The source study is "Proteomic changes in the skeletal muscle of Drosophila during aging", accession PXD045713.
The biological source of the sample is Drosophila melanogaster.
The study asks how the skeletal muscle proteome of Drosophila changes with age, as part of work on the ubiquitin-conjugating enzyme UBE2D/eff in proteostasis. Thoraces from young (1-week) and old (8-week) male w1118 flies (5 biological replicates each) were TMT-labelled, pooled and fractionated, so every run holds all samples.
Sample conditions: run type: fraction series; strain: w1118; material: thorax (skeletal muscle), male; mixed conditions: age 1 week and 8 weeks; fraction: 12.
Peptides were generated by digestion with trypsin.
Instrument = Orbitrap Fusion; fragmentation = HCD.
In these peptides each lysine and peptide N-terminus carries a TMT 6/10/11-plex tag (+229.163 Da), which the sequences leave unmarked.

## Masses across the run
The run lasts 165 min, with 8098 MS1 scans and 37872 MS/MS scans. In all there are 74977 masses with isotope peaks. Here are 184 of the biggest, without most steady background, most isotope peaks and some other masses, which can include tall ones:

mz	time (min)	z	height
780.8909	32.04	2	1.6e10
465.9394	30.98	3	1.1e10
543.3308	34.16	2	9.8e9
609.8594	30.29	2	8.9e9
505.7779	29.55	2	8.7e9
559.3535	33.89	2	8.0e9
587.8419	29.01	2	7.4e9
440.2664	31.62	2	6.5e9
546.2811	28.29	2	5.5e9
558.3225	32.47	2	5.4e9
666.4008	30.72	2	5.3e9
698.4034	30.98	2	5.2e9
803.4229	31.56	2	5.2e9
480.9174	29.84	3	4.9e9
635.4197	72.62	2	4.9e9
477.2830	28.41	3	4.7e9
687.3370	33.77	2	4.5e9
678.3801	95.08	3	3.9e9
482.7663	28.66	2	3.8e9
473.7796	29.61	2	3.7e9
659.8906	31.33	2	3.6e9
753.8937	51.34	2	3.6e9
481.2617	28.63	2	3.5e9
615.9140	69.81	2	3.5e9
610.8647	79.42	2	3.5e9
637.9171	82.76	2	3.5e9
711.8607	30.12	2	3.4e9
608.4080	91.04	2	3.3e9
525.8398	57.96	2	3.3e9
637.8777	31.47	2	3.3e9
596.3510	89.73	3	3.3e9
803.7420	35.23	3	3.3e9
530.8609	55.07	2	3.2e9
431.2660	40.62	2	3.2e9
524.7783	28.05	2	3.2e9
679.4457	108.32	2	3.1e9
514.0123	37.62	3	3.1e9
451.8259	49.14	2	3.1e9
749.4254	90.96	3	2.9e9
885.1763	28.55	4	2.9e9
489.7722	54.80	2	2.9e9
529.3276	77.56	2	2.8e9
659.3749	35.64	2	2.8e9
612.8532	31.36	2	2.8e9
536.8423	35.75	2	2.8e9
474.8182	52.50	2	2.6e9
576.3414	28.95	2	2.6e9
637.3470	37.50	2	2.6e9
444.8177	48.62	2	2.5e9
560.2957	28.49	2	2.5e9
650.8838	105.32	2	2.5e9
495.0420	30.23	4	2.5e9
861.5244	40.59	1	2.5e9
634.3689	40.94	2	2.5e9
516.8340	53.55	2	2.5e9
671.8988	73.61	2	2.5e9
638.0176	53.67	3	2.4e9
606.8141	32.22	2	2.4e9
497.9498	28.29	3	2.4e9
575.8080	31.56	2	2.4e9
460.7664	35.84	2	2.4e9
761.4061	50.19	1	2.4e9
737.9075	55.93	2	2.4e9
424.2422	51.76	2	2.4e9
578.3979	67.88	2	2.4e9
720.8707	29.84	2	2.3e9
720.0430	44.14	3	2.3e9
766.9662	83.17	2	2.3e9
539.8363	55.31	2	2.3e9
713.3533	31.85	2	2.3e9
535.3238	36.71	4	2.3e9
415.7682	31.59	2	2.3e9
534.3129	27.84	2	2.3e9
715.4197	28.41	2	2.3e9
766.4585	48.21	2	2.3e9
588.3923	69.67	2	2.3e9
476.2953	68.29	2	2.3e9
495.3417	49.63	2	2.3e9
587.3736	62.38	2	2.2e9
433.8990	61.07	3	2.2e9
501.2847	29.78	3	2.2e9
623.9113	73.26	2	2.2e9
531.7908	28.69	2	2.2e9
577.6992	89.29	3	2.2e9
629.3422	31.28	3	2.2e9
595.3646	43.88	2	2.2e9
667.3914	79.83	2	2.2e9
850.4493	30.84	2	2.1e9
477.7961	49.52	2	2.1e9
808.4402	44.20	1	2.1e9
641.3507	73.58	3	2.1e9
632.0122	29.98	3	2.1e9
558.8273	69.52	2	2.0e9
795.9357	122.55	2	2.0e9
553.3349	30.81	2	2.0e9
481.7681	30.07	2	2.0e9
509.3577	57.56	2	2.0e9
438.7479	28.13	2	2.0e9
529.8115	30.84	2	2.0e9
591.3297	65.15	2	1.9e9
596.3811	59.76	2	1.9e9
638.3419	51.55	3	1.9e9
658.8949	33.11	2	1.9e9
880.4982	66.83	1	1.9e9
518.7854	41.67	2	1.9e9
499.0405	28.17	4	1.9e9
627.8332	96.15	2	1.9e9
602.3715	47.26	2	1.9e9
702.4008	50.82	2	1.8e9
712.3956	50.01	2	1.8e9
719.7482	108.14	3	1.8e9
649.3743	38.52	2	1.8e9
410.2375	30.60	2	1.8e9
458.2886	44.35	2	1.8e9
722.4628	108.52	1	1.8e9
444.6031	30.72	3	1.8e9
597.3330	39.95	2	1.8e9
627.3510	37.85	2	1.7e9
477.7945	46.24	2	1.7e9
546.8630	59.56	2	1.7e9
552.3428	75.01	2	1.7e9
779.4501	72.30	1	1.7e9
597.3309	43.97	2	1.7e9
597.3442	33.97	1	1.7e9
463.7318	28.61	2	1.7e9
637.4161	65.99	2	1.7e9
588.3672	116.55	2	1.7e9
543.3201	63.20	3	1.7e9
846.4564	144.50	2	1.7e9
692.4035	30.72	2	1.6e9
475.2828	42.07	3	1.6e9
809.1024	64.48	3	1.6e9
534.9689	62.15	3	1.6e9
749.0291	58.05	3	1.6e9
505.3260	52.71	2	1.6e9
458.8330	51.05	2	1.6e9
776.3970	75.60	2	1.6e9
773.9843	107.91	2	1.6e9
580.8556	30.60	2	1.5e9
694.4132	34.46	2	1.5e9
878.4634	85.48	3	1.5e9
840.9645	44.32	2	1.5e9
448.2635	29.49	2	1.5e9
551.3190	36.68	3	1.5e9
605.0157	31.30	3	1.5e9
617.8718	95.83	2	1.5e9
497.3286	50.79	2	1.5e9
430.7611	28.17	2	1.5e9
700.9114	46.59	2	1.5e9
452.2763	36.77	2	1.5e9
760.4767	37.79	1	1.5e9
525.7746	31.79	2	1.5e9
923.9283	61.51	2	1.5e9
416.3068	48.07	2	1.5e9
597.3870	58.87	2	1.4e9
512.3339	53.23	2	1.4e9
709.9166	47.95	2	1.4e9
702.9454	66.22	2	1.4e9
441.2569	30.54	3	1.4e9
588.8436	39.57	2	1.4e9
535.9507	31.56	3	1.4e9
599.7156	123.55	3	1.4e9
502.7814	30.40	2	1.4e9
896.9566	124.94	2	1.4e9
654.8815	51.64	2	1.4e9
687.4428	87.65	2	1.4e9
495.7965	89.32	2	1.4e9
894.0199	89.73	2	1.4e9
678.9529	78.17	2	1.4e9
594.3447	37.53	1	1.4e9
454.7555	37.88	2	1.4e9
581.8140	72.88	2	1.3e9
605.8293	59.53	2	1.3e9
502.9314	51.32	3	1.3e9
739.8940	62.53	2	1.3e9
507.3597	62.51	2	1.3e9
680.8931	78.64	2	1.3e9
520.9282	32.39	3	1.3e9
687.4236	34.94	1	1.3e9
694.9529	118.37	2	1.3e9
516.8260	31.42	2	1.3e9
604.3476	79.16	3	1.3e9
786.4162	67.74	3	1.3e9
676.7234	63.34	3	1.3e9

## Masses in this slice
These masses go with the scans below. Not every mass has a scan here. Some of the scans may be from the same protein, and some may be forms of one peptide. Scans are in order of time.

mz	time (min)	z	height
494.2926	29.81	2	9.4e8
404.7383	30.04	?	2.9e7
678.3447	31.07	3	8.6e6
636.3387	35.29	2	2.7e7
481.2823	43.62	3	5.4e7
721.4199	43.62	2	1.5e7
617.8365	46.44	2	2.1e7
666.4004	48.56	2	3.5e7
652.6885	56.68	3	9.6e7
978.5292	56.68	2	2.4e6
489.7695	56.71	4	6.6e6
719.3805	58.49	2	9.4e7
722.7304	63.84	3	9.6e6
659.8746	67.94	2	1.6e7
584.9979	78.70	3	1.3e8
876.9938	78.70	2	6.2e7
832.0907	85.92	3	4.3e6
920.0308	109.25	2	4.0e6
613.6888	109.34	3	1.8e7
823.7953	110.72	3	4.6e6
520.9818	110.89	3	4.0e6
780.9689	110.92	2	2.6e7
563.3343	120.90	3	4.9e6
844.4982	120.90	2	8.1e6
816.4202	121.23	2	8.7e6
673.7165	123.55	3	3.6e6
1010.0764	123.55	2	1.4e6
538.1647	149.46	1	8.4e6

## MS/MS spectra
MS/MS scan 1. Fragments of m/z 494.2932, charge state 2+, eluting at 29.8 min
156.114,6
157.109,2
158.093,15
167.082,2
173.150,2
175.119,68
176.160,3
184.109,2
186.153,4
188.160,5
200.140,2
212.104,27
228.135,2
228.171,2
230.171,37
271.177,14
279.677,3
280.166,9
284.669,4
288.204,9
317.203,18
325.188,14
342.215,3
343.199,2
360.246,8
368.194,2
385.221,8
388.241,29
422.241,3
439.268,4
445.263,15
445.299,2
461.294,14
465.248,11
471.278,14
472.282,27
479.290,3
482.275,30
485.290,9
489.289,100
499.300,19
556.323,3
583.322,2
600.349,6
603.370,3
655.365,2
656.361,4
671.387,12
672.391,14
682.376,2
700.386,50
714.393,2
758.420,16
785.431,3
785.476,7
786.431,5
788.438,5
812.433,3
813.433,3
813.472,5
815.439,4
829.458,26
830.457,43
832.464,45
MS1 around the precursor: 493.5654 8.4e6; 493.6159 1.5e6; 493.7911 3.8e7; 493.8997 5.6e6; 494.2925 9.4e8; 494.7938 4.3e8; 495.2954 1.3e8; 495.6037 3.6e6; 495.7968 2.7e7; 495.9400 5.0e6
Fragment annotation:
175.119  y1 +R
288.204  y2 +L
499.300  y4 +PN
600.349  y5 +T
671.387  y6 +A
317.203  b1 +S
388.241  b2 +A
489.289  b3 +T
700.386  b5 +PN
813.472  b6 +L
157.109  y1-H2O
158.093  y1-NH3
271.177  y2-NH3
385.221  y3-NH3
482.275  y4-NH3
583.322  y5-NH3
471.278  b3-H2O
682.376  b5-H2O
360.246  a2
461.294  a3
672.391  a5
785.476  a6
485.290  prec-H2O 2+
184.109  internal-PN-CO
200.140  internal-NL-CO
212.104  internal-PN
228.135  internal-NL
325.188  internal-PNL
230.171  tag ion
Assignment: SATPNLR
Reliability: 99%

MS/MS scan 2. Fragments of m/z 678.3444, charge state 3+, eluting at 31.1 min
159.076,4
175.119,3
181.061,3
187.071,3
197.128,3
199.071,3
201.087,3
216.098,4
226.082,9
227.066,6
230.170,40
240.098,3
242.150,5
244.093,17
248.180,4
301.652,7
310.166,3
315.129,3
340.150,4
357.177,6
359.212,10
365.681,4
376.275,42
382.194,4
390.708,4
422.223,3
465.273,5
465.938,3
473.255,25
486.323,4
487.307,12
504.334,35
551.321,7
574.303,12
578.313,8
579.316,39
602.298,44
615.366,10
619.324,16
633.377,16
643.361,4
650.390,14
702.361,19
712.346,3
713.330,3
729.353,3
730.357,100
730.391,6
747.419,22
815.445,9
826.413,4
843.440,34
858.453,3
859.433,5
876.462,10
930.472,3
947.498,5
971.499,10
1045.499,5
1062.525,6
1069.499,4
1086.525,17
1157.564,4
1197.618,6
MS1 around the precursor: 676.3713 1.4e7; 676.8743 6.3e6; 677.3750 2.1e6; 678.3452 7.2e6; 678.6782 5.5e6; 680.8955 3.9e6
Fragment annotation:
376.275  y1 +K
504.334  y2 +Q
633.377  y3 +E
747.419  y4 +N
876.462  y5 +E
947.498  y6 +A
1062.525  y7 +D
359.212  b1 +E
473.255  b2 +N
602.298  b3 +E
730.357  b4 +Q
843.440  b5 +L
971.499  b6 +Q
1086.525  b7 +D
1157.564  b8 +A
486.323  y2-H2O
487.307  y2-NH3
615.366  y3-H2O
730.391  y4-NH3
858.453  y5-H2O
859.433  y5-NH3
930.472  y6-NH3
1045.499  y7-NH3
712.346  b4-H2O
713.330  b4-NH3
826.413  b5-NH3
1069.499  b7-NH3
574.303  a3
702.361  a4
815.445  a5
159.076  internal-DA-CO
187.071  internal-DA
201.087  internal-AE
216.098  internal-NE-CO
226.082  internal-NE-H2O
242.150  internal-QL
244.093  internal-NE
315.129  internal-QDA
357.177  internal-LQD
230.170  tag ion
Assignment: ENEQLQDAENEQK
Reliability: 99%

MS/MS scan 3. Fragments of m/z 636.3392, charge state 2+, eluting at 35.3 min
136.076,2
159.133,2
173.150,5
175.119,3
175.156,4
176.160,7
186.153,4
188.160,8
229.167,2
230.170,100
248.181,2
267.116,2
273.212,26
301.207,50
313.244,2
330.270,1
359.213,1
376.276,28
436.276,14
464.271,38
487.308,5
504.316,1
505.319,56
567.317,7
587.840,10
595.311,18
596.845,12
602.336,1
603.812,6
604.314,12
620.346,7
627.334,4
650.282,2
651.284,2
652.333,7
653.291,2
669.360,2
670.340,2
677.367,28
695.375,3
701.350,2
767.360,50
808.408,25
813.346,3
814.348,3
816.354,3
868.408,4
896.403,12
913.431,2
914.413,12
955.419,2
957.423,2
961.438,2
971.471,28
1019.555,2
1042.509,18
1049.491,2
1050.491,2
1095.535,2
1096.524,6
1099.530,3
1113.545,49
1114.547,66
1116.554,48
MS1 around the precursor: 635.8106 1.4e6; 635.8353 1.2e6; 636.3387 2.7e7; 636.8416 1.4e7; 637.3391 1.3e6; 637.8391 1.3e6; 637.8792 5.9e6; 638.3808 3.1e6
Fragment annotation:
376.276  y1 +K
505.319  y2 +E
620.346  y3 +D
677.367  y4 +G
808.408  y5 +M
971.471  y6 +Y
301.207  b1 +A
464.271  b2 +Y
595.311  b3 +M
652.333  b4 +G
767.360  b5 +D
896.403  b6 +E
487.308  y2-H2O
602.336  y3-H2O
273.212  a1
436.276  a2
567.317  a3
868.408  a6
627.334  prec-H2O 2+
136.076  Imm-Y
230.170  tag ion
Assignment: AYMGDEK
Reliability: 99%

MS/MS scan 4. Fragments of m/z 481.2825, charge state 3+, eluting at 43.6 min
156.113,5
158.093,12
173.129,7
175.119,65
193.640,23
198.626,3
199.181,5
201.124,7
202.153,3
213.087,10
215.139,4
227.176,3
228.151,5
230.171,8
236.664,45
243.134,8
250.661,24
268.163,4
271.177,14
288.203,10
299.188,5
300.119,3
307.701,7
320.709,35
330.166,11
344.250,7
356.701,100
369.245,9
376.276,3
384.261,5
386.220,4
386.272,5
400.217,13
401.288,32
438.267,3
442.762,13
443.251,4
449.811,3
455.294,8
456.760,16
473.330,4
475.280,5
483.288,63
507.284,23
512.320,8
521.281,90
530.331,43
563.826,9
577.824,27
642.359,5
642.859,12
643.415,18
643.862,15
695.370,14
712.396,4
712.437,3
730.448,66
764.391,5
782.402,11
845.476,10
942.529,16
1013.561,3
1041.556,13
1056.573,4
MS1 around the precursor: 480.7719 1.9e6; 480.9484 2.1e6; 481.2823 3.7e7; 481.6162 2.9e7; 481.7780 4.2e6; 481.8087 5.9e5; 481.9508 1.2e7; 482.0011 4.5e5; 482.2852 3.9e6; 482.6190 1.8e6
Fragment annotation:
175.119  y1 +R
288.203  y2 +I
401.288  y3 +L
530.331  y4 +E
643.415  y5 +L
730.448  y6 +S
845.476  y7 +D
942.529  y8 +P
1056.573  y9 +N
386.272  b1 +R
193.640  b1 2+
250.661  b2 2+ +N
299.188  b3 2+ +P
712.396  b4 +D
356.701  b4 2+
400.217  b5 2+ +S
456.760  b6 2+ +L
1041.556  b7 +E
521.281  b7 2+
577.824  b8 2+ +L
158.093  y1-NH3
271.177  y2-NH3
384.261  y3-NH3
512.320  y4-H2O
712.437  y6-H2O
483.288  b2-NH3
695.370  b4-NH3
782.402  b5-NH3
1013.561  a7
475.280  prec-H2O 3+
173.129  internal-SL-CO
199.181  internal-LI-CO
201.124  internal-SL
213.087  internal-PD
215.139  internal-LE-CO
227.176  internal-LI
243.134  internal-LE
300.119  internal-PDS
330.166  internal-SLE
443.251  internal-SLEL
230.171  tag ion
Assignment: RNPDSLELIR
Reliability: 99%

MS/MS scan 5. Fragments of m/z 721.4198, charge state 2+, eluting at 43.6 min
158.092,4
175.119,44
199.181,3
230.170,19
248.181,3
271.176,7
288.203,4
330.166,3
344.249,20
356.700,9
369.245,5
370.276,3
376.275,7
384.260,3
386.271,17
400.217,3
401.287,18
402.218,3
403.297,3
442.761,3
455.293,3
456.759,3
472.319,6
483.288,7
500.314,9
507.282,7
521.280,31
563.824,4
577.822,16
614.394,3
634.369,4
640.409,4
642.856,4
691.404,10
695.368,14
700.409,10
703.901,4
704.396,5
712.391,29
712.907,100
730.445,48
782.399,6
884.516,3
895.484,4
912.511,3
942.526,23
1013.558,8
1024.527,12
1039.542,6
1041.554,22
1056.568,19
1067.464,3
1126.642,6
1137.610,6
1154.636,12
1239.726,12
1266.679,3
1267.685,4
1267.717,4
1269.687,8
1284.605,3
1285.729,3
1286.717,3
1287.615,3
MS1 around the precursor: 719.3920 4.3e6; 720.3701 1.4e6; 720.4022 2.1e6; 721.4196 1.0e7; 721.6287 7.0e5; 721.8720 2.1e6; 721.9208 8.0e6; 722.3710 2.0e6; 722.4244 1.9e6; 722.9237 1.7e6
Same neutral mass as scan 4, in a different charge state and at about the same time. Shared peaks include scan 4's b7 2+, b8 2+, y1, y2, y3, y6, y8 and y9.
Fragment annotation:
175.119  y1 +R
288.203  y2 +I
401.287  y3 +L
730.445  y6 +SLE
942.526  y8 +PD
1056.568  y9 +N
386.271  b1 +R
500.314  b2 +N
712.391  b4 +PD
400.217  b5 2+ +S
912.511  b6 +L
456.759  b6 2+
1041.554  b7 +E
521.280  b7 2+
1154.636  b8 +L
577.822  b8 2+
1267.717  b9 +I
634.369  b9 2+
158.092  y1-NH3
271.176  y2-NH3
384.260  y3-NH3
1039.542  y9-NH3
483.288  b2-NH3
695.368  b4-NH3
782.399  b5-NH3
895.484  b6-NH3
1024.527  b7-NH3
1137.610  b8-NH3
472.319  a2
884.516  a6
1013.558  a7
1126.642  a8
1239.726  a9
712.907  prec-NH3 2+
330.166  internal-SLE
230.170  tag ion
Assignment: RNPDSLELIR
Reliability: 99%

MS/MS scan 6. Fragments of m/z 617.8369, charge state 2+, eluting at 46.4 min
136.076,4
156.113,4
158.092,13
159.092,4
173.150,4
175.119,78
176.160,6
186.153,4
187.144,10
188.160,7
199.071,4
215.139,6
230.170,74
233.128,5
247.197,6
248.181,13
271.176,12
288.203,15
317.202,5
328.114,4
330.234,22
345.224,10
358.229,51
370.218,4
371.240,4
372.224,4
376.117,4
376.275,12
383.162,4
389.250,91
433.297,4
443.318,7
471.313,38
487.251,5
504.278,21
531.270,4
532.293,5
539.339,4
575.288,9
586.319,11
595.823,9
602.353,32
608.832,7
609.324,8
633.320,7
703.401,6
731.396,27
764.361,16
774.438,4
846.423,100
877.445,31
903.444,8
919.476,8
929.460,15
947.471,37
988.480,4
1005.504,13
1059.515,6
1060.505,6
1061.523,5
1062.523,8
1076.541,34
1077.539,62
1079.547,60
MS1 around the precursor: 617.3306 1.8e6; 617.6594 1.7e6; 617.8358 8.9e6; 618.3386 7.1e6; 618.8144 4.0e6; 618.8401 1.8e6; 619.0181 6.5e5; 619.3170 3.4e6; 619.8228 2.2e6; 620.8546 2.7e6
Fragment annotation:
175.119  y1 +R
288.203  y2 +I
389.250  y3 +T
504.278  y4 +D
633.320  y5 +E
764.361  y6 +M
877.445  y7 +L
358.229  b1 +Q
471.313  b2 +L
602.353  b3 +M
731.396  b4 +E
846.423  b5 +D
947.471  b6 +T
158.092  y1-NH3
271.176  y2-NH3
371.240  y3-H2O
372.224  y3-NH3
487.251  y4-NH3
929.460  b6-H2O
330.234  a1
443.318  a2
703.401  a4
919.476  a6
608.832  prec-H2O 2+
609.324  prec-NH3 2+
187.144  internal-TI-CO
215.139  internal-TI
376.117  internal-MED
230.170  tag ion
Assignment: QLMEDTIR
Reliability: 99%

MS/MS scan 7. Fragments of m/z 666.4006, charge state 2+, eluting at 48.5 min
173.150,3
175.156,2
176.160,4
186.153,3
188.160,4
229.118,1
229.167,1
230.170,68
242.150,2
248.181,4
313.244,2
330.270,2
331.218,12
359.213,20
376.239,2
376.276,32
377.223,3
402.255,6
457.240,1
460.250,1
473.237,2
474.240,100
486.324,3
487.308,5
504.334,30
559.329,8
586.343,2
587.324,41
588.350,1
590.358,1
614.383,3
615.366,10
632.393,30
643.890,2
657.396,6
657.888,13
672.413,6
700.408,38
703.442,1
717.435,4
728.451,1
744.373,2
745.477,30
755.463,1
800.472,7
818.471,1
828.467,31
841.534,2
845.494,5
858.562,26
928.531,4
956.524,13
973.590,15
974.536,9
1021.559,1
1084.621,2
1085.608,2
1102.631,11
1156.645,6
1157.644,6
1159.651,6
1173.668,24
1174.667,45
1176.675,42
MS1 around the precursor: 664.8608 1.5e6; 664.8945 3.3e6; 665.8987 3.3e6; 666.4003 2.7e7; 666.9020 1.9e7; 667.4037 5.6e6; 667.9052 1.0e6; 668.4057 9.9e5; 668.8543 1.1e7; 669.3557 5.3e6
Fragment annotation:
376.276  y1 +K
504.334  y2 +Q
632.393  y3 +Q
745.477  y4 +L
858.562  y5 +I
973.590  y6 +D
359.213  b1 +E
474.240  b2 +D
587.324  b3 +I
700.408  b4 +L
828.467  b5 +Q
956.524  b6 +Q
486.324  y2-H2O
487.308  y2-NH3
614.383  y3-H2O
615.366  y3-NH3
728.451  y4-NH3
841.534  y5-NH3
331.218  a1
559.329  a3
672.413  a4
800.472  a5
928.531  a6
657.396  prec-H2O 2+
657.888  prec-NH3 2+
229.118  internal-DI
242.150  internal-LQ
230.170  tag ion
Assignment: EDILQQK
Reliability: 99%

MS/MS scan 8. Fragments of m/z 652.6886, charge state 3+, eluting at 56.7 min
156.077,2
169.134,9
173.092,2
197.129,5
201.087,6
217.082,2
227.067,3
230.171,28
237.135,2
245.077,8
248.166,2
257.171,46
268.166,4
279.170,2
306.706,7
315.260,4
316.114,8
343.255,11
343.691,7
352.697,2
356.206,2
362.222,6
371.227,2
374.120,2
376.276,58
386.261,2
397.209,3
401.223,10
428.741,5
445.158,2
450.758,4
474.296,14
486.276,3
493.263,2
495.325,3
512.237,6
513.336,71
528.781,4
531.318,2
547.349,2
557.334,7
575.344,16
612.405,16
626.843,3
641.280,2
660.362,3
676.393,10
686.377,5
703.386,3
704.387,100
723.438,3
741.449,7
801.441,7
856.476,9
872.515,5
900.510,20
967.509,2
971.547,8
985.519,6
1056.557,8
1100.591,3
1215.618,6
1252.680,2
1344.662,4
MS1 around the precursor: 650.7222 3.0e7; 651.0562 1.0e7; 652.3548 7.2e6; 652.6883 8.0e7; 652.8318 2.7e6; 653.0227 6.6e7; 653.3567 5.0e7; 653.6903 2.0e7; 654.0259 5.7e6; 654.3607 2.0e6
Fragment annotation:
376.276  y1 +K
513.336  y2 +H
257.171  y2 2+
612.405  y3 +V
306.706  y3 2+
741.449  y4 +E
371.227  y4 2+
856.476  y5 +D
428.741  y5 2+
985.519  y6 +E
493.263  y6 2+
1056.557  y7 +A
528.781  y7 2+
1252.680  y9 +PV
626.843  y9 2+
343.255  b1 +L
474.296  b2 +M
575.344  b3 +T
704.387  b4 +E
801.441  b5 +P
900.510  b6 +V
971.547  b7 +A
1100.591  b8 +E
1215.618  b9 +D
1344.662  b10 +E
495.325  y2-H2O
723.438  y4-H2O
362.222  y4-H2O 2+
967.509  y6-H2O
557.334  b3-H2O
686.377  b4-H2O
315.260  a1
547.349  a3
676.393  a4
872.515  a6
169.134  internal-PV-CO
173.092  internal-AE-CO
197.129  internal-PV
201.087  internal-AE
217.082  internal-ED-CO
227.067  internal-ED-H2O
237.135  internal-VH
245.077  internal-ED
268.166  internal-PVA
316.114  internal-AED
374.120  internal-EDE
397.209  internal-EPVA
445.158  internal-AEDE
512.237  internal-PVAED
641.280  internal-PVAEDE
230.171  tag ion
Assignment: LMTEPVAEDEVHK
Reliability: 99%

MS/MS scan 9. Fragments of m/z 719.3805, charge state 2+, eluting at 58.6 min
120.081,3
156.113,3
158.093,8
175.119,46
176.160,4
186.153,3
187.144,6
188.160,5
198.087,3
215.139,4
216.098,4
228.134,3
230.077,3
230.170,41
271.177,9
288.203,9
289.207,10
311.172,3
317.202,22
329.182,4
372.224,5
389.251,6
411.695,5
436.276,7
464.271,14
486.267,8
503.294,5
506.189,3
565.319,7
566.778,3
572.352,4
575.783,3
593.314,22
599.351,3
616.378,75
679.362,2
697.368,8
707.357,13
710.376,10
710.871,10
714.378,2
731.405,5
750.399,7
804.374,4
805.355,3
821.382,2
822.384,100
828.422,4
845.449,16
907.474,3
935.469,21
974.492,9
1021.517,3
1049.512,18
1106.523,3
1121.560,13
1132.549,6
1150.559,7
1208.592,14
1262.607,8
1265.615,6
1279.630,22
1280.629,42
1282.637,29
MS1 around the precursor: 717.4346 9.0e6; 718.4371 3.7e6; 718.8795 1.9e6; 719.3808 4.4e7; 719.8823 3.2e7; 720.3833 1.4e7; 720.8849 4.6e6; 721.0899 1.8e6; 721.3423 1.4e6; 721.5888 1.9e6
Fragment annotation:
175.119  y1 +R
288.203  y2 +L
389.251  y3 +T
503.294  y4 +N
616.378  y5 +L
731.405  y6 +D
845.449  y7 +N
974.492  y8 +E
1121.560  y9 +F
317.202  b1 +S
464.271  b2 +F
593.314  b3 +E
707.357  b4 +N
822.384  b5 +D
935.469  b6 +L
1049.512  b7 +N
1150.559  b8 +T
158.093  y1-NH3
271.177  y2-NH3
372.224  y3-NH3
486.267  y4-NH3
599.351  y5-NH3
714.378  y6-NH3
828.422  y7-NH3
804.374  b5-H2O
805.355  b5-NH3
1132.549  b8-H2O
289.207  a1
436.276  a2
565.319  a3
679.362  a4
907.474  a6
1021.517  a7
710.376  prec-H2O 2+
710.871  prec-NH3 2+
187.144  internal-TL-CO
198.087  internal-NT-H2O
215.139  internal-TL
216.098  internal-NT
228.134  internal-LN
230.077  internal-ND
311.172  internal-LNT-H2O
329.182  internal-LNT
506.189  internal-FEND
120.081  Imm-F
230.170  tag ion
Assignment: SFENDLNTLR
Reliability: 99%

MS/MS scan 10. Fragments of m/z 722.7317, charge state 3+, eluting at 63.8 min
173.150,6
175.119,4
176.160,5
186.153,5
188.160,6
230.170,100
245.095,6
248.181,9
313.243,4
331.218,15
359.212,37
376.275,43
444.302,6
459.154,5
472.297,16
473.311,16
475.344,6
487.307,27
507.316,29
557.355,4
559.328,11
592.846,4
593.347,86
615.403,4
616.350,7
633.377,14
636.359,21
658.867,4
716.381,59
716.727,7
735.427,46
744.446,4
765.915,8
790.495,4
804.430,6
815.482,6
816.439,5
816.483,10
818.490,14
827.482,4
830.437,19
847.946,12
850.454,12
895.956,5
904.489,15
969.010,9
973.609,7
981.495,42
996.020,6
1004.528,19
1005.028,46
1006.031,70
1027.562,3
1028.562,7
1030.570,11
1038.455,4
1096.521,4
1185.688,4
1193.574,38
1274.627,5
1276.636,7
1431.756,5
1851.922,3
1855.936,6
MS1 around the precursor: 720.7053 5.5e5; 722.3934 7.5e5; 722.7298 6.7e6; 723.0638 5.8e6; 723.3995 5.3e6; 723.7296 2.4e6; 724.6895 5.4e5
Fragment annotation:
376.275  y1 +K
507.316  y2 +M
636.359  y3 +E
735.427  y4 +V
850.454  y5 +D
981.495  y6 +M
1096.521  y7 +D
1193.574  y8 +P
804.430  y10 2+ +GK
847.946  y11 2+ +S
904.489  y12 2+ +L
359.212  b1 +E
472.297  b2 +L
559.328  b3 +S
616.350  b4 +G
973.609  b5 +K
487.307  b5 2+
1185.688  b7 +PD
593.347  b7 2+
658.867  b8 2+ +M
1431.756  b9 +D
716.381  b9 2+
765.915  b10 2+ +V
830.437  b11 2+ +E
895.956  b12 2+ +M
331.218  a1
444.302  a2
716.727  prec-H2O 3+
459.154  internal-PDMD
615.403  internal-LSGK
230.170  tag ion
Assignment: ELSGKPDMDVEMK
Reliability: 99%

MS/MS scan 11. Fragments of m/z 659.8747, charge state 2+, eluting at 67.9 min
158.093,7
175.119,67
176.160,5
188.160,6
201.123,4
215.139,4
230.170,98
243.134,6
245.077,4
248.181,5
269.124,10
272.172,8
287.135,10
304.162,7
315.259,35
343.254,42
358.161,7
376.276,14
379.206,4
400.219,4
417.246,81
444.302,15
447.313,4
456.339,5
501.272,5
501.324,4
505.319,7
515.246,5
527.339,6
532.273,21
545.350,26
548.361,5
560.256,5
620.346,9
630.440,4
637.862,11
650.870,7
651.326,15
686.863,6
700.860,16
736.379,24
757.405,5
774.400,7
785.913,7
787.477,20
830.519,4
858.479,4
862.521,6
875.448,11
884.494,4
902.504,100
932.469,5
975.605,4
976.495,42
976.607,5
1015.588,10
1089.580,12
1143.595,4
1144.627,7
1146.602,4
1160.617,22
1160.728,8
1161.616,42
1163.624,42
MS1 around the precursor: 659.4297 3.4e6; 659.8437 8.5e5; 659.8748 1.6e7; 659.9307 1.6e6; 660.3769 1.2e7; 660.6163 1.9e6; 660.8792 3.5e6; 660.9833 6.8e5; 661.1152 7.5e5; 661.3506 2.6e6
Fragment annotation:
175.119  y1 +R
304.162  y2 +E
417.246  y3 +I
532.273  y4 +D
774.400  y6 +LE
875.448  y7 +T
976.495  y8 +T
343.254  b1 +I
444.302  b2 +T
545.350  b3 +T
787.477  b5 +LE
902.504  b6 +D
1015.588  b7 +I
1144.627  b8 +E
158.093  y1-NH3
287.135  y2-NH3
400.219  y3-NH3
515.246  y4-NH3
527.339  b3-H2O
884.494  b6-H2O
315.259  a1
650.870  prec-H2O 2+
215.139  internal-TL
243.134  internal-LE
245.077  internal-ED
358.161  internal-LED
230.170  tag ion
Assignment: ITTLEDIER
Reliability: 99%

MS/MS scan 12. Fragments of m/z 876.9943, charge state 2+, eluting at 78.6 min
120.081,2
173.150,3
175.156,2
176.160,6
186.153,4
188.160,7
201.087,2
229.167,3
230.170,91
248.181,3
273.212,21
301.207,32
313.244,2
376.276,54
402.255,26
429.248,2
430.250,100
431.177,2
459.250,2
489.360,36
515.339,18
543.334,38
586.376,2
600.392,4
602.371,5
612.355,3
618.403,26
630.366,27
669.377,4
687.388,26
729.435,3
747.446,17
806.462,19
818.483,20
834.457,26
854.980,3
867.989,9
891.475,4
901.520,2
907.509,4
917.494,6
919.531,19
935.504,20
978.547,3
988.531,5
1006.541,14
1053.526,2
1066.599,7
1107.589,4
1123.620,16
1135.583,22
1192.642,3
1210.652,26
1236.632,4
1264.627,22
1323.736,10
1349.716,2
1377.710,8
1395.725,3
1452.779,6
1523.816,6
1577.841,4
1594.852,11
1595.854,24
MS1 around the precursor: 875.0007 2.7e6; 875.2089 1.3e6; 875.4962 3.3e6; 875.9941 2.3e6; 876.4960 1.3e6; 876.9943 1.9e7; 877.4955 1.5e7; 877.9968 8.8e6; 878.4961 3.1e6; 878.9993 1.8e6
Fragment annotation:
376.276  y1 +K
489.360  y2 +L
618.403  y3 +E
747.446  y4 +E
818.483  y5 +A
919.531  y6 +T
1066.599  y7 +F
1123.620  y8 +G
1210.652  y9 +S
1323.736  y10 +I
1452.779  y11 +E
301.207  b1 +A
430.250  b2 +E
543.334  b3 +I
630.366  b4 +S
687.388  b5 +G
834.457  b6 +F
935.504  b7 +T
1006.541  b8 +A
1135.583  b9 +E
1264.627  b10 +E
1377.710  b11 +L
600.392  y3-H2O
729.435  y4-H2O
901.520  y6-H2O
1192.642  y9-H2O
612.355  b4-H2O
669.377  b5-H2O
917.494  b7-H2O
988.531  b8-H2O
273.212  a1
402.255  a2
515.339  a3
602.371  a4
806.462  a6
907.509  a7
978.547  a8
1107.589  a9
1236.632  a10
1349.716  a11
867.989  prec-H2O 2+
201.087  internal-AE
431.177  internal-TAEE
120.081  Imm-F
230.170  tag ion
Assignment: AEISGFTAEELK
Reliability: 99%

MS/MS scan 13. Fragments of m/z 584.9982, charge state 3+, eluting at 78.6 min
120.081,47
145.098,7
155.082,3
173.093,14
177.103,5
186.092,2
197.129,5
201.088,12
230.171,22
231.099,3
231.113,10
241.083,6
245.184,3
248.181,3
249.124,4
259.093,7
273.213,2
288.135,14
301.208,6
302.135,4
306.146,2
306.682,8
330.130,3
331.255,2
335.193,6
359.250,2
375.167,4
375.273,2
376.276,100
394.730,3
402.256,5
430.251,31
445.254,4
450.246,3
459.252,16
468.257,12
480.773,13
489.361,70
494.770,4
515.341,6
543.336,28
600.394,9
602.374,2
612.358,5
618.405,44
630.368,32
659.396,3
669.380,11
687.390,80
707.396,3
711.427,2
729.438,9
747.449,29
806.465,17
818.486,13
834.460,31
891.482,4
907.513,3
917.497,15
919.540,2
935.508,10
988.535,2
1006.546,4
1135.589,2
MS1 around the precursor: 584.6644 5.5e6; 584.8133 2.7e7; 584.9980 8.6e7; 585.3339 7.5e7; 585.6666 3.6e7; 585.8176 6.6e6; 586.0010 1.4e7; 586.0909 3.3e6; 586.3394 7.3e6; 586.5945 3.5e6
Same neutral mass as scan 12, at another charge and at about the same time. Recurring here: scan 12's b8, b9, y1, y2, y3, y4, y5 and y6.
Fragment annotation:
376.276  y1 +K
489.361  y2 +L
245.184  y2 2+
618.405  y3 +E
747.449  y4 +E
818.486  y5 +A
919.540  y6 +T
301.208  b1 +A
430.251  b2 +E
543.336  b3 +I
630.368  b4 +S
687.390  b5 +G
834.460  b6 +F
935.508  b7 +T
1006.546  b8 +A
1135.589  b9 +E
359.250  y1-NH3
600.394  y3-H2O
729.438  y4-H2O
612.358  b4-H2O
669.380  b5-H2O
917.497  b7-H2O
988.535  b8-H2O
273.213  a1
402.256  a2
515.341  a3
602.374  a4
659.396  a5
806.465  a6
907.513  a7
145.098  internal-TA-CO
155.082  internal-TA-H2O
173.093  internal-TA
201.088  internal-AE
231.099  internal-EE-CO
231.113  internal-FT-H2O
241.083  internal-EE-H2O
249.124  internal-FT
259.093  internal-EE
288.135  internal-GFT-H2O
302.135  internal-TAE
306.146  internal-GFT
330.130  internal-AEE
120.081  Imm-F
230.171  tag ion
Assignment: AEISGFTAEELK
Reliability: 99%

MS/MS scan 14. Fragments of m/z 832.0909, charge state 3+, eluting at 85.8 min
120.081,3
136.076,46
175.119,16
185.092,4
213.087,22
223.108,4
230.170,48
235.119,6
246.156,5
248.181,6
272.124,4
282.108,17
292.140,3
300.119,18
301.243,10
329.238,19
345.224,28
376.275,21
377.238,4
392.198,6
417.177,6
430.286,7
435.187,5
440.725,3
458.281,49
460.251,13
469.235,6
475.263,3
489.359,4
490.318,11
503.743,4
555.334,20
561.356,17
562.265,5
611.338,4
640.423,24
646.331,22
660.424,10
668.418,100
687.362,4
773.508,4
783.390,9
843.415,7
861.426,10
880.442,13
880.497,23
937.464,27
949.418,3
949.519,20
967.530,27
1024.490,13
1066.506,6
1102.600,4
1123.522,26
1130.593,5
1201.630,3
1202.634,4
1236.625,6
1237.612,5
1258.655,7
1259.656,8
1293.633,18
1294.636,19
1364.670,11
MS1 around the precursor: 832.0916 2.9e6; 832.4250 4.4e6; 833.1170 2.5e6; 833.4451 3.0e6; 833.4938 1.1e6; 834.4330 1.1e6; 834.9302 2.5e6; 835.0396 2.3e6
Fragment annotation:
175.119  y1 +R
246.156  y2 +A
345.224  y3 +V
460.251  y4 +D
646.331  y5 +W
783.390  y6 +H
392.198  y6 2+
880.442  y7 +P
440.725  y7 2+
937.464  y8 +G
469.235  y8 2+
1066.506  y9 +E
1123.522  y10 +G
562.265  y10 2+
1293.633  y12 +GL
1364.670  y13 +A
329.238  b1 +V
458.281  b2 +E
555.334  b3 +P
668.418  b4 +L
880.497  b6 +PD
967.530  b7 +S
1130.593  b8 +Y
1201.630  b9 +A
1258.655  b10 +G
949.519  b7-H2O
301.243  a1
430.286  a2
640.423  a4
1102.600  a8
185.092  internal-PD-CO
213.087  internal-PD
235.119  internal-PH
282.108  internal-PDS-H2O
292.140  internal-GPH
300.119  internal-PDS
136.076  Imm-Y
230.170  tag ion
1202.634  b9 isotope
1259.656  b10 isotope
1294.636  y12 isotope
Assignment: VEPLPDSYAGLGEGPHWDVAR
Reliability: 99%

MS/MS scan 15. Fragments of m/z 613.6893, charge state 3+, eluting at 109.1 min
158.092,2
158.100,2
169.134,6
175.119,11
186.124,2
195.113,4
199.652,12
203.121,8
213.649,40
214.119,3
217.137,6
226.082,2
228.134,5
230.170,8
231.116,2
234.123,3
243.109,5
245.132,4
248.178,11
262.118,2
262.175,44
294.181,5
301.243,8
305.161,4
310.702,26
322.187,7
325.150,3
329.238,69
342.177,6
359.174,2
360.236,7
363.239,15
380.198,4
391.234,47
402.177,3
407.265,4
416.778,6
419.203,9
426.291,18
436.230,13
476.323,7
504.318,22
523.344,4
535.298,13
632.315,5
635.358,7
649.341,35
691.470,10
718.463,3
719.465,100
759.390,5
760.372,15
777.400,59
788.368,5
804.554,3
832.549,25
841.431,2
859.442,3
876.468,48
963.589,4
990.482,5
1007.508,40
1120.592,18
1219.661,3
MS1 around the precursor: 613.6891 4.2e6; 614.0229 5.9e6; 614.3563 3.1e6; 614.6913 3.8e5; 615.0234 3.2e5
Fragment annotation:
175.119  y1 +R
322.187  y2 +F
436.230  y3 +N
535.298  y4 +V
649.341  y5 +N
777.400  y6 +Q
876.468  y7 +V
1007.508  y8 +M
1120.592  y9 +I
1219.661  y10 +V
329.238  b1 +V
426.291  b2 +P
523.344  b3 +P
719.465  b5 +PV
832.549  b6 +I
963.589  b7 +M
158.092  y1-NH3
305.161  y2-NH3
419.203  y3-NH3
632.315  y5-NH3
760.372  y6-NH3
859.442  y7-NH3
990.482  y8-NH3
301.243  a1
691.470  a5
804.554  a6
186.124  internal-NV-CO
195.113  internal-PP
203.121  internal-MV-CO
214.119  internal-NV
217.137  internal-IM-CO
228.134  internal-VQ
231.116  internal-MV
234.123  internal-NF-CO
243.109  internal-QN
245.132  internal-IM
262.118  internal-NF
294.181  internal-PPV
342.177  internal-VQN
359.174  internal-MVQ
391.234  internal-PPPV
407.265  internal-PPVI
504.318  internal-PPPVI
635.358  internal-PPPVIM
230.170  tag ion
Assignment: VPPPVIMVQNVNFR
Reliability: 99%

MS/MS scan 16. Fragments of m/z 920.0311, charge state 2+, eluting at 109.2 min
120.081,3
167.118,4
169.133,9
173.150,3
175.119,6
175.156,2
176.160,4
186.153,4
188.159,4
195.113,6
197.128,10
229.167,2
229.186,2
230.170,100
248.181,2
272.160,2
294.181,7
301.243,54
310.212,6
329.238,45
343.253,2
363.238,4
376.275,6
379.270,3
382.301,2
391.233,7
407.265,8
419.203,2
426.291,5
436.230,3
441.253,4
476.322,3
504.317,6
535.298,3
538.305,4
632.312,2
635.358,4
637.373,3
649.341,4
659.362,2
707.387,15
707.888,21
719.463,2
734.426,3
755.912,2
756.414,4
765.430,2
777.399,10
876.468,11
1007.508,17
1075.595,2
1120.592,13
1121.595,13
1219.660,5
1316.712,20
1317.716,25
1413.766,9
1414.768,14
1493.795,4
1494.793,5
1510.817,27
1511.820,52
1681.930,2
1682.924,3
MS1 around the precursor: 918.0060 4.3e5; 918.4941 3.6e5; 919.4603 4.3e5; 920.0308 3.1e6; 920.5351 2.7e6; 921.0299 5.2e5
Same neutral mass as scan 15, at another charge and at about the same time. Recurring here: scan 15's y3, y4, y5, y6, y7, y8, y9 and y10.
Fragment annotation:
175.119  y1 +R
436.230  y3 +NF
535.298  y4 +V
649.341  y5 +N
777.399  y6 +Q
876.468  y7 +V
1007.508  y8 +M
1120.592  y9 +I
1219.660  y10 +V
1316.712  y11 +P
1413.766  y12 +P
707.387  y12 2+
1510.817  y13 +P
755.912  y13 2+
329.238  b1 +V
426.291  b2 +P
719.463  b5 +PPV
419.203  y3-NH3
632.312  y5-NH3
1493.795  y13-NH3
301.243  a1
167.118  internal-PP-CO
169.133  internal-PV-CO
195.113  internal-PP
197.128  internal-PV
294.181  internal-PPV
310.212  internal-PVI
391.233  internal-PPPV
407.265  internal-PPVI
441.253  internal-PVIM
504.317  internal-PPPVI
538.305  internal-PPVIM
635.358  internal-PPPVIM
637.373  internal-PPVIMV
120.081  Imm-F
230.170  tag ion
707.888  y12 2+ isotope
756.414  y13 2+ isotope
1121.595  y9 isotope
1317.716  y11 isotope
1414.768  y12 isotope
1494.793  y13-NH3 isotope
Assignment: VPPPVIMVQNVNFR
Reliability: 99%

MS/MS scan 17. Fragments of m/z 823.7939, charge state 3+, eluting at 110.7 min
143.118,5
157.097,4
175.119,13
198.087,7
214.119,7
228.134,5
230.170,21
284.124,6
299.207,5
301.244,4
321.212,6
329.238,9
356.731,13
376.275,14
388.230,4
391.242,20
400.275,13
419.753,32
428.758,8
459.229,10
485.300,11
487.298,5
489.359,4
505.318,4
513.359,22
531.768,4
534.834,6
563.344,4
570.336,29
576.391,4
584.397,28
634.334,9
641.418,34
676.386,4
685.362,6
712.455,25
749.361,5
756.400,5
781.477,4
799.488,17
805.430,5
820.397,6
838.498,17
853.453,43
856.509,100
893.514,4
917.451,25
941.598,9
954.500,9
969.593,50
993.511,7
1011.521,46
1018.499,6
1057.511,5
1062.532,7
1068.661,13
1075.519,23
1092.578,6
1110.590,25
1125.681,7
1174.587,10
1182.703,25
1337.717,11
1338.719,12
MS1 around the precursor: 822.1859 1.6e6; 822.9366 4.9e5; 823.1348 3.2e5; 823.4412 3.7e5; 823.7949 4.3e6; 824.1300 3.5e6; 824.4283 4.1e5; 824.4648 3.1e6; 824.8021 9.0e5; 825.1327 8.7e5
Fragment annotation:
175.119  y1 +R
388.230  y3 +NV
487.298  y4 +V
634.334  y5 +M[Oxidation]
749.361  y6 +D
820.397  y7 +A
917.451  y8 +P
459.229  y8 2+
1018.499  y9 +T
1075.519  y10 +G
1174.587  y11 +V
329.238  b1 +V
400.275  b2 +A
513.359  b3 +L
584.397  b4 +A
641.418  b5 +G
712.455  b6 +A
799.488  b7 +S
856.509  b8 +G
969.593  b9 +L
1068.661  b10 +V
1125.681  b11 +G
1182.703  b12 +G
570.336  y5-CH4SO
685.362  y6-CH4SO
756.400  y7-CH4SO
853.453  y8-CH4SO
954.500  y9-CH4SO
1011.521  y10-CH4SO
1057.511  y10-H2O
1110.590  y11-CH4SO
1337.717  y14-CH4SO
781.477  b7-H2O
838.498  b8-H2O
301.244  a1
941.598  a9
157.097  internal-VG
214.119  internal-VN
228.134  internal-GGI
284.124  internal-PAD
230.170  tag ion
1338.719  y14-CH4SO isotope
Assignment: VALAGASGLVGGIVGTPADM[Oxidation]VNVR
Reliability: 99%

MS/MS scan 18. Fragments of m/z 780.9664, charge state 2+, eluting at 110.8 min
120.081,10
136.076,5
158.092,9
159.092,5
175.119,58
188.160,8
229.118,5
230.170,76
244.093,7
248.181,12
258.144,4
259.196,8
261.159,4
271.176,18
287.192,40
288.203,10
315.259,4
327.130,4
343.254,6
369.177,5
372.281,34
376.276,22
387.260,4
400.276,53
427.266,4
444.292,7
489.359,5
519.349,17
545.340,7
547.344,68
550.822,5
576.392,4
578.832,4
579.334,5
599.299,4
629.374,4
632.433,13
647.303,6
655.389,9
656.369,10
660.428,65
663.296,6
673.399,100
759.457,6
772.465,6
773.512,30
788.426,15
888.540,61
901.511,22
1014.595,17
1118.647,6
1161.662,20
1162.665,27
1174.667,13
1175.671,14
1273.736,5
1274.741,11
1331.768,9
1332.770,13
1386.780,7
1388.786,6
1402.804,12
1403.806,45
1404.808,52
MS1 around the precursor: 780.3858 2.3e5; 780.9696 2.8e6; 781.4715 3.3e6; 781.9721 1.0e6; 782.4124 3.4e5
Fragment annotation:
175.119  y1 +R
288.203  y2 +L
444.292  y4 +GV
545.340  y5 +T
673.399  y6 +Q
788.426  y7 +D
901.511  y8 +I
1014.595  y9 +I
1161.662  y10 +F
1274.741  y11 +L
287.192  b1 +G
400.276  b2 +L
547.344  b3 +F
660.428  b4 +I
773.512  b5 +I
888.540  b6 +D
1174.667  b9 +QTG
1273.736  b10 +V
158.092  y1-NH3
271.176  y2-NH3
427.266  y4-NH3
655.389  y6-H2O
656.369  y6-NH3
259.196  a1
372.281  a2
519.349  a3
632.433  a4
229.118  internal-ID
244.093  internal-DQ
258.144  internal-TGV
261.159  internal-LF
120.081  Imm-F
230.170  tag ion
1162.665  y10 isotope
1175.671  b9 isotope
Assignment: GLFIIDQTGVLR
Reliability: 99%

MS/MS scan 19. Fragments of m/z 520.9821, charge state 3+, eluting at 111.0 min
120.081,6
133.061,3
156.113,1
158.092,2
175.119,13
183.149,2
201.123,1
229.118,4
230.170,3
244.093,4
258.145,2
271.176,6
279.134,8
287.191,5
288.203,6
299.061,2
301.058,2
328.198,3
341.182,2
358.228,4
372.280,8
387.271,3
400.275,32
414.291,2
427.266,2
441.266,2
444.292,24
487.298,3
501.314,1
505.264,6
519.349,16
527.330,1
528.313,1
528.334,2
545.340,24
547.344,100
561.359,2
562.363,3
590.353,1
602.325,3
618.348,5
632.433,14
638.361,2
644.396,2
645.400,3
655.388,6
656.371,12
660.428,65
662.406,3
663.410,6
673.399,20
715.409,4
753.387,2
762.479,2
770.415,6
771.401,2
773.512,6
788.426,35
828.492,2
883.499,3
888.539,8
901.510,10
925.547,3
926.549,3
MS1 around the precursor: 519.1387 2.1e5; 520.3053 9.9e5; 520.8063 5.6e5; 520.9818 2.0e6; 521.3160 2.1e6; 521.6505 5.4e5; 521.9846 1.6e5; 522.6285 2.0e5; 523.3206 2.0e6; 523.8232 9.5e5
Same neutral mass as scan 18, at another charge and at about the same time. The peaks in common include that scan's b6, y1, y2, y4, y5, y6, y7 and y8.
Fragment annotation:
175.119  y1 +R
288.203  y2 +L
387.271  y3 +V
444.292  y4 +G
545.340  y5 +T
673.399  y6 +Q
788.426  y7 +D
901.510  y8 +I
287.191  b1 +G
400.275  b2 +L
547.344  b3 +F
660.428  b4 +I
773.512  b5 +I
888.539  b6 +D
158.092  y1-NH3
271.176  y2-NH3
427.266  y4-NH3
527.330  y5-H2O
528.313  y5-NH3
655.388  y6-H2O
656.371  y6-NH3
328.198  y6-H2O 2+
770.415  y7-H2O
771.401  y7-NH3
883.499  y8-H2O
372.280  a2
519.349  a3
632.433  a4
201.123  internal-ID-CO
229.118  internal-ID
244.093  internal-DQ
258.145  internal-TGV
120.081  Imm-F
230.170  tag ion
Assignment: GLFIIDQTGVLR
Reliability: 99%

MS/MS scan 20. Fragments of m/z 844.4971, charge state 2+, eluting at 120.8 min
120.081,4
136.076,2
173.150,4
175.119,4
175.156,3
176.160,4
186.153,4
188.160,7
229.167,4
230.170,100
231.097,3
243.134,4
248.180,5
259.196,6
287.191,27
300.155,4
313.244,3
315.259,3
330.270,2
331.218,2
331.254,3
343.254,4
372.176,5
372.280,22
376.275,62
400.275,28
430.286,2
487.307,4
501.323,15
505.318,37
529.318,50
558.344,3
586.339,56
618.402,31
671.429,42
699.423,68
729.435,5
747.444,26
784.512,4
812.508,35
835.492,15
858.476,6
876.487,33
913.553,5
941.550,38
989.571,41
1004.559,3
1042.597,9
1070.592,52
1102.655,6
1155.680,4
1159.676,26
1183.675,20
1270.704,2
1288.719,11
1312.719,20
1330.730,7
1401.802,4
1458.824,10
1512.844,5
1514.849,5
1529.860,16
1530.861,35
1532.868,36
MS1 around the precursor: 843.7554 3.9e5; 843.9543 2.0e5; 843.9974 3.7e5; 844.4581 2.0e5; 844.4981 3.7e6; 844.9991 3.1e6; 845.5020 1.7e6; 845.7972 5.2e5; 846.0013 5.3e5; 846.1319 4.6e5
Fragment annotation:
376.275  y1 +K
505.318  y2 +E
618.402  y3 +I
747.444  y4 +E
876.487  y5 +E
989.571  y6 +I
1102.655  y7 +I
1159.676  y8 +G
1288.719  y9 +E
1401.802  y10 +L
287.191  b1 +G
400.275  b2 +L
529.318  b3 +E
586.339  b4 +G
699.423  b5 +I
812.508  b6 +I
941.550  b7 +E
1070.592  b8 +E
1183.675  b9 +I
1312.719  b10 +E
487.307  y2-H2O
729.435  y4-H2O
858.476  y5-H2O
1270.704  y9-H2O
259.196  a1
372.280  a2
501.323  a3
558.344  a4
671.429  a5
784.512  a6
913.553  a7
1042.597  a8
1155.680  a9
835.492  prec-H2O 2+
243.134  internal-LE
300.155  internal-LEG
372.176  internal-IEE
230.170  tag ion
Assignment: GLEGIIEEIEK
Reliability: 99%

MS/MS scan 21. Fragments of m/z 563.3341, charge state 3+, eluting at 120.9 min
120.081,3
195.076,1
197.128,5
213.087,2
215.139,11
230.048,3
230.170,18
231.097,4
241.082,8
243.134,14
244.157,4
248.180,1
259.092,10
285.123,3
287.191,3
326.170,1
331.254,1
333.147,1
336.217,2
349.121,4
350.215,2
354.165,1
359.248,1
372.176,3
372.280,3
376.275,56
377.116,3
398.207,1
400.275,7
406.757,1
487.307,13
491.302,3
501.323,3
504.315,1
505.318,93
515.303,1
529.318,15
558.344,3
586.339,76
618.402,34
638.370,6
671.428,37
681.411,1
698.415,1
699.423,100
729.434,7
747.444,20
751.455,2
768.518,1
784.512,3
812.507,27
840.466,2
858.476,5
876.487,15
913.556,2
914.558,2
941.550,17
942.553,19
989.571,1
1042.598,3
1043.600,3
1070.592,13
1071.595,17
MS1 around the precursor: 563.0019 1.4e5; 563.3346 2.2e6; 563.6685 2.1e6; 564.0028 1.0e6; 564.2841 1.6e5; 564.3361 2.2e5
Same neutral mass as scan 20, at another charge and at about the same time. Shared peaks include that scan's b7, b8, y1, y2, y3, y4, y5 and y6.
Fragment annotation:
376.275  y1 +K
505.318  y2 +E
618.402  y3 +I
747.444  y4 +E
876.487  y5 +E
989.571  y6 +I
287.191  b1 +G
400.275  b2 +L
529.318  b3 +E
586.339  b4 +G
699.423  b5 +I
812.507  b6 +I
941.550  b7 +E
1070.592  b8 +E
359.248  y1-NH3
487.307  y2-H2O
244.157  y2-H2O 2+
729.434  y4-H2O
858.476  y5-H2O
681.411  b5-H2O
372.280  a2
501.323  a3
558.344  a4
671.428  a5
784.512  a6
913.556  a7
1042.598  a8
215.139  internal-LE-CO
231.097  internal-EE-CO
241.082  internal-EE-H2O
243.134  internal-LE
259.092  internal-EE
354.165  internal-IEE-H2O
372.176  internal-IEE
230.170  tag ion
942.553  b7 isotope
1043.600  a8 isotope
1071.595  b8 isotope
Assignment: GLEGIIEEIEK
Reliability: 99%

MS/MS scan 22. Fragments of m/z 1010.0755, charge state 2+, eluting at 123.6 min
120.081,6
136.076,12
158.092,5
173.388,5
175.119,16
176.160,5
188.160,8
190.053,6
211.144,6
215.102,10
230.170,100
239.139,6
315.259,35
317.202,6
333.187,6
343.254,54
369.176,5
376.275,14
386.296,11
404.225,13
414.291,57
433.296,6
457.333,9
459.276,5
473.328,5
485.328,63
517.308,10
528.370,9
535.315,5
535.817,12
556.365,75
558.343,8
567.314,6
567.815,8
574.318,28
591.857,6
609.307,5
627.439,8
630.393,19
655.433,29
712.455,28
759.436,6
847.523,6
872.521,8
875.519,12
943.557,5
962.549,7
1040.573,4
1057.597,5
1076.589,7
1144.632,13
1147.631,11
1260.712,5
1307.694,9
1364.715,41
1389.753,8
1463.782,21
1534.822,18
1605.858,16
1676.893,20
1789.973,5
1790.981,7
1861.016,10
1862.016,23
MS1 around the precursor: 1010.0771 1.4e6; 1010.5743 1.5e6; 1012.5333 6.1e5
Fragment annotation:
175.119  y1 +R
333.187  y3 +TG
404.225  y4 +A
517.308  y5 +I
630.393  y6 +I
759.436  y7 +E
872.521  y8 +L
943.557  y9 +A
1057.597  y10 +N
1144.632  y11 +S
1307.694  y12 +Y
1364.715  y13 +G
1463.782  y14 +V
1534.822  y15 +A
1605.858  y16 +A
1676.893  y17 +A
343.254  b1 +L
414.291  b2 +A
485.328  b3 +A
556.365  b4 +A
655.433  b5 +V
712.455  b6 +G
875.519  b7 +Y
962.549  b8 +S
1076.589  b9 +N
1147.631  b10 +A
1260.712  b11 +L
1389.753  b12 +E
158.092  y1-NH3
1040.573  y10-NH3
315.259  a1
386.296  a2
457.333  a3
528.370  a4
627.439  a5
847.523  a7
136.076  Imm-Y
230.170  tag ion
Assignment: LAAAVGYSNALEIIATGR
Reliability: 99%

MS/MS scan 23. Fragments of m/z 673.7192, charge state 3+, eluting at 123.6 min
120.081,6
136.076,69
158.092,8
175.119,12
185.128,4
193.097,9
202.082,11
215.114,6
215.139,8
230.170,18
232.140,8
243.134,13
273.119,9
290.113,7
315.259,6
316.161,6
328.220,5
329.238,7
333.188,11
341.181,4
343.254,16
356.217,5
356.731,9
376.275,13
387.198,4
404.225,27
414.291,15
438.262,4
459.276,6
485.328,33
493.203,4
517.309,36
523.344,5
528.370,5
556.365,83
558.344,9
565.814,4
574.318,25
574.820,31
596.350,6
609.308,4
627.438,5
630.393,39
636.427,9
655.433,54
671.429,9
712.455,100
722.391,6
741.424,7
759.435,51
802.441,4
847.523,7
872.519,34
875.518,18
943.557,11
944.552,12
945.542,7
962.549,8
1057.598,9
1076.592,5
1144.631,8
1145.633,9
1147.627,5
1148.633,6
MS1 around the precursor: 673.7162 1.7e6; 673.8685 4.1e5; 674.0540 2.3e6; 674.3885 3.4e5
Same neutral mass as scan 22, at another charge and at about the same time. Shared peaks include that scan's y4, y5, y6, y7, y8, y9, y10 and y11.
Fragment annotation:
175.119  y1 +R
232.140  y2 +G
333.188  y3 +T
404.225  y4 +A
517.309  y5 +I
630.393  y6 +I
759.435  y7 +E
872.519  y8 +L
943.557  y9 +A
1057.598  y10 +N
1144.631  y11 +S
343.254  b1 +L
414.291  b2 +A
485.328  b3 +A
556.365  b4 +A
655.433  b5 +V
712.455  b6 +G
875.518  b7 +Y
962.549  b8 +S
1076.592  b9 +N
1147.627  b10 +A
158.092  y1-NH3
215.114  y2-NH3
316.161  y3-NH3
387.198  y4-NH3
741.424  y7-H2O
315.259  a1
528.370  a4
627.438  a5
847.523  a7
185.128  internal-AL
202.082  internal-SN
215.139  internal-LE-CO
243.134  internal-LE
273.119  internal-SNA
356.217  internal-LEI
136.076  Imm-Y
230.170  tag ion
944.552  y9 isotope
1145.633  y11 isotope
1148.633  b10 isotope
Assignment: LAAAVGYSNALEIIATGR
Reliability: 99%

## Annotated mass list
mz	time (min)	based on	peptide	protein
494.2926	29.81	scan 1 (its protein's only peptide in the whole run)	SATPNLR	FipoQ (rests on one peptide)
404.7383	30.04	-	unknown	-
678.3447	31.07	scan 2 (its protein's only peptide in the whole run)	ENEQLQDAENEQK	fidipidine (rests on one peptide)
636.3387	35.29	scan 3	AYMGDEK	Nepl15
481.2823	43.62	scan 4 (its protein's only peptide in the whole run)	RNPDSLELIR	Argl (rests on one peptide)
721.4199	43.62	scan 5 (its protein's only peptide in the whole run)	RNPDSLELIR	Argl (rests on one peptide)
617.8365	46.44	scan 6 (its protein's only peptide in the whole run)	QLMEDTIR	mxt (rests on one peptide)
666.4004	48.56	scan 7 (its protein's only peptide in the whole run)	EDILQQK	chas (rests on one peptide)
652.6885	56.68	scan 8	LMTEPVAEDEVHK	Nepl15
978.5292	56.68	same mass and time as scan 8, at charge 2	LMTEPVAEDEVHK	Nepl15
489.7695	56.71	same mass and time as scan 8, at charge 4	LMTEPVAEDEVHK	Nepl15
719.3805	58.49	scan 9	SFENDLNTLR	LD29322p (Q9VH64)
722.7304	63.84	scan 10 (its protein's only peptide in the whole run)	ELSGKPDMDVEMK	Ube4B (rests on one peptide)
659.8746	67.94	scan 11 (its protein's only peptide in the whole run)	ITTLEDIER	Patr-1 (rests on one peptide)
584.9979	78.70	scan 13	AEISGFTAEELK	LD29322p (Q9VH64)
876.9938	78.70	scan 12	AEISGFTAEELK	LD29322p (Q9VH64)
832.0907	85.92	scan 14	VEPLPDSYAGLGEGPHWDVAR	regucalcin-RD
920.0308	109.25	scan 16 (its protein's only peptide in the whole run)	VPPPVIMVQNVNFR	ATP-binding cassette sub-family F member 2 (Q9VXR5) (rests on one peptide)
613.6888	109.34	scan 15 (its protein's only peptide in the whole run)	VPPPVIMVQNVNFR	ATP-binding cassette sub-family F member 2 (Q9VXR5) (rests on one peptide)
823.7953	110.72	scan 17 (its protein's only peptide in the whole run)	VALAGASGLVGGIVGTPADM[Oxidation]VNVR	Dic1 (rests on one peptide)
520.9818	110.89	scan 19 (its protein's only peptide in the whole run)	GLFIIDQTGVLR	Prx4 (rests on one peptide)
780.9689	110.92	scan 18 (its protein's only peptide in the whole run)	GLFIIDQTGVLR	Prx4 (rests on one peptide)
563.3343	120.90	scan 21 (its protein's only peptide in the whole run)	GLEGIIEEIEK	kis (rests on one peptide)
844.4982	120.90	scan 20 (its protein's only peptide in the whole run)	GLEGIIEEIEK	kis (rests on one peptide)
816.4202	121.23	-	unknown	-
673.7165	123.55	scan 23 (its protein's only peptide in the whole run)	LAAAVGYSNALEIIATGR	IP11341p (Q9VB17) (rests on one peptide)
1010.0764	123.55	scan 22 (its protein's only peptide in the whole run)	LAAAVGYSNALEIIATGR	IP11341p (Q9VB17) (rests on one peptide)
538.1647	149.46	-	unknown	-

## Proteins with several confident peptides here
- Scans 3 and 8: 2 peptides of GH01974p (Nepl15, Q95U74). These scans cover residues 47-53 and 466-478 of its 686 residues.
- Scans 9, 12 and 13: 2 peptides of LD29322p (Dmel\CG8507, Q9VH64). These scans cover residues 173-184 and 248-257 of its 379 residues.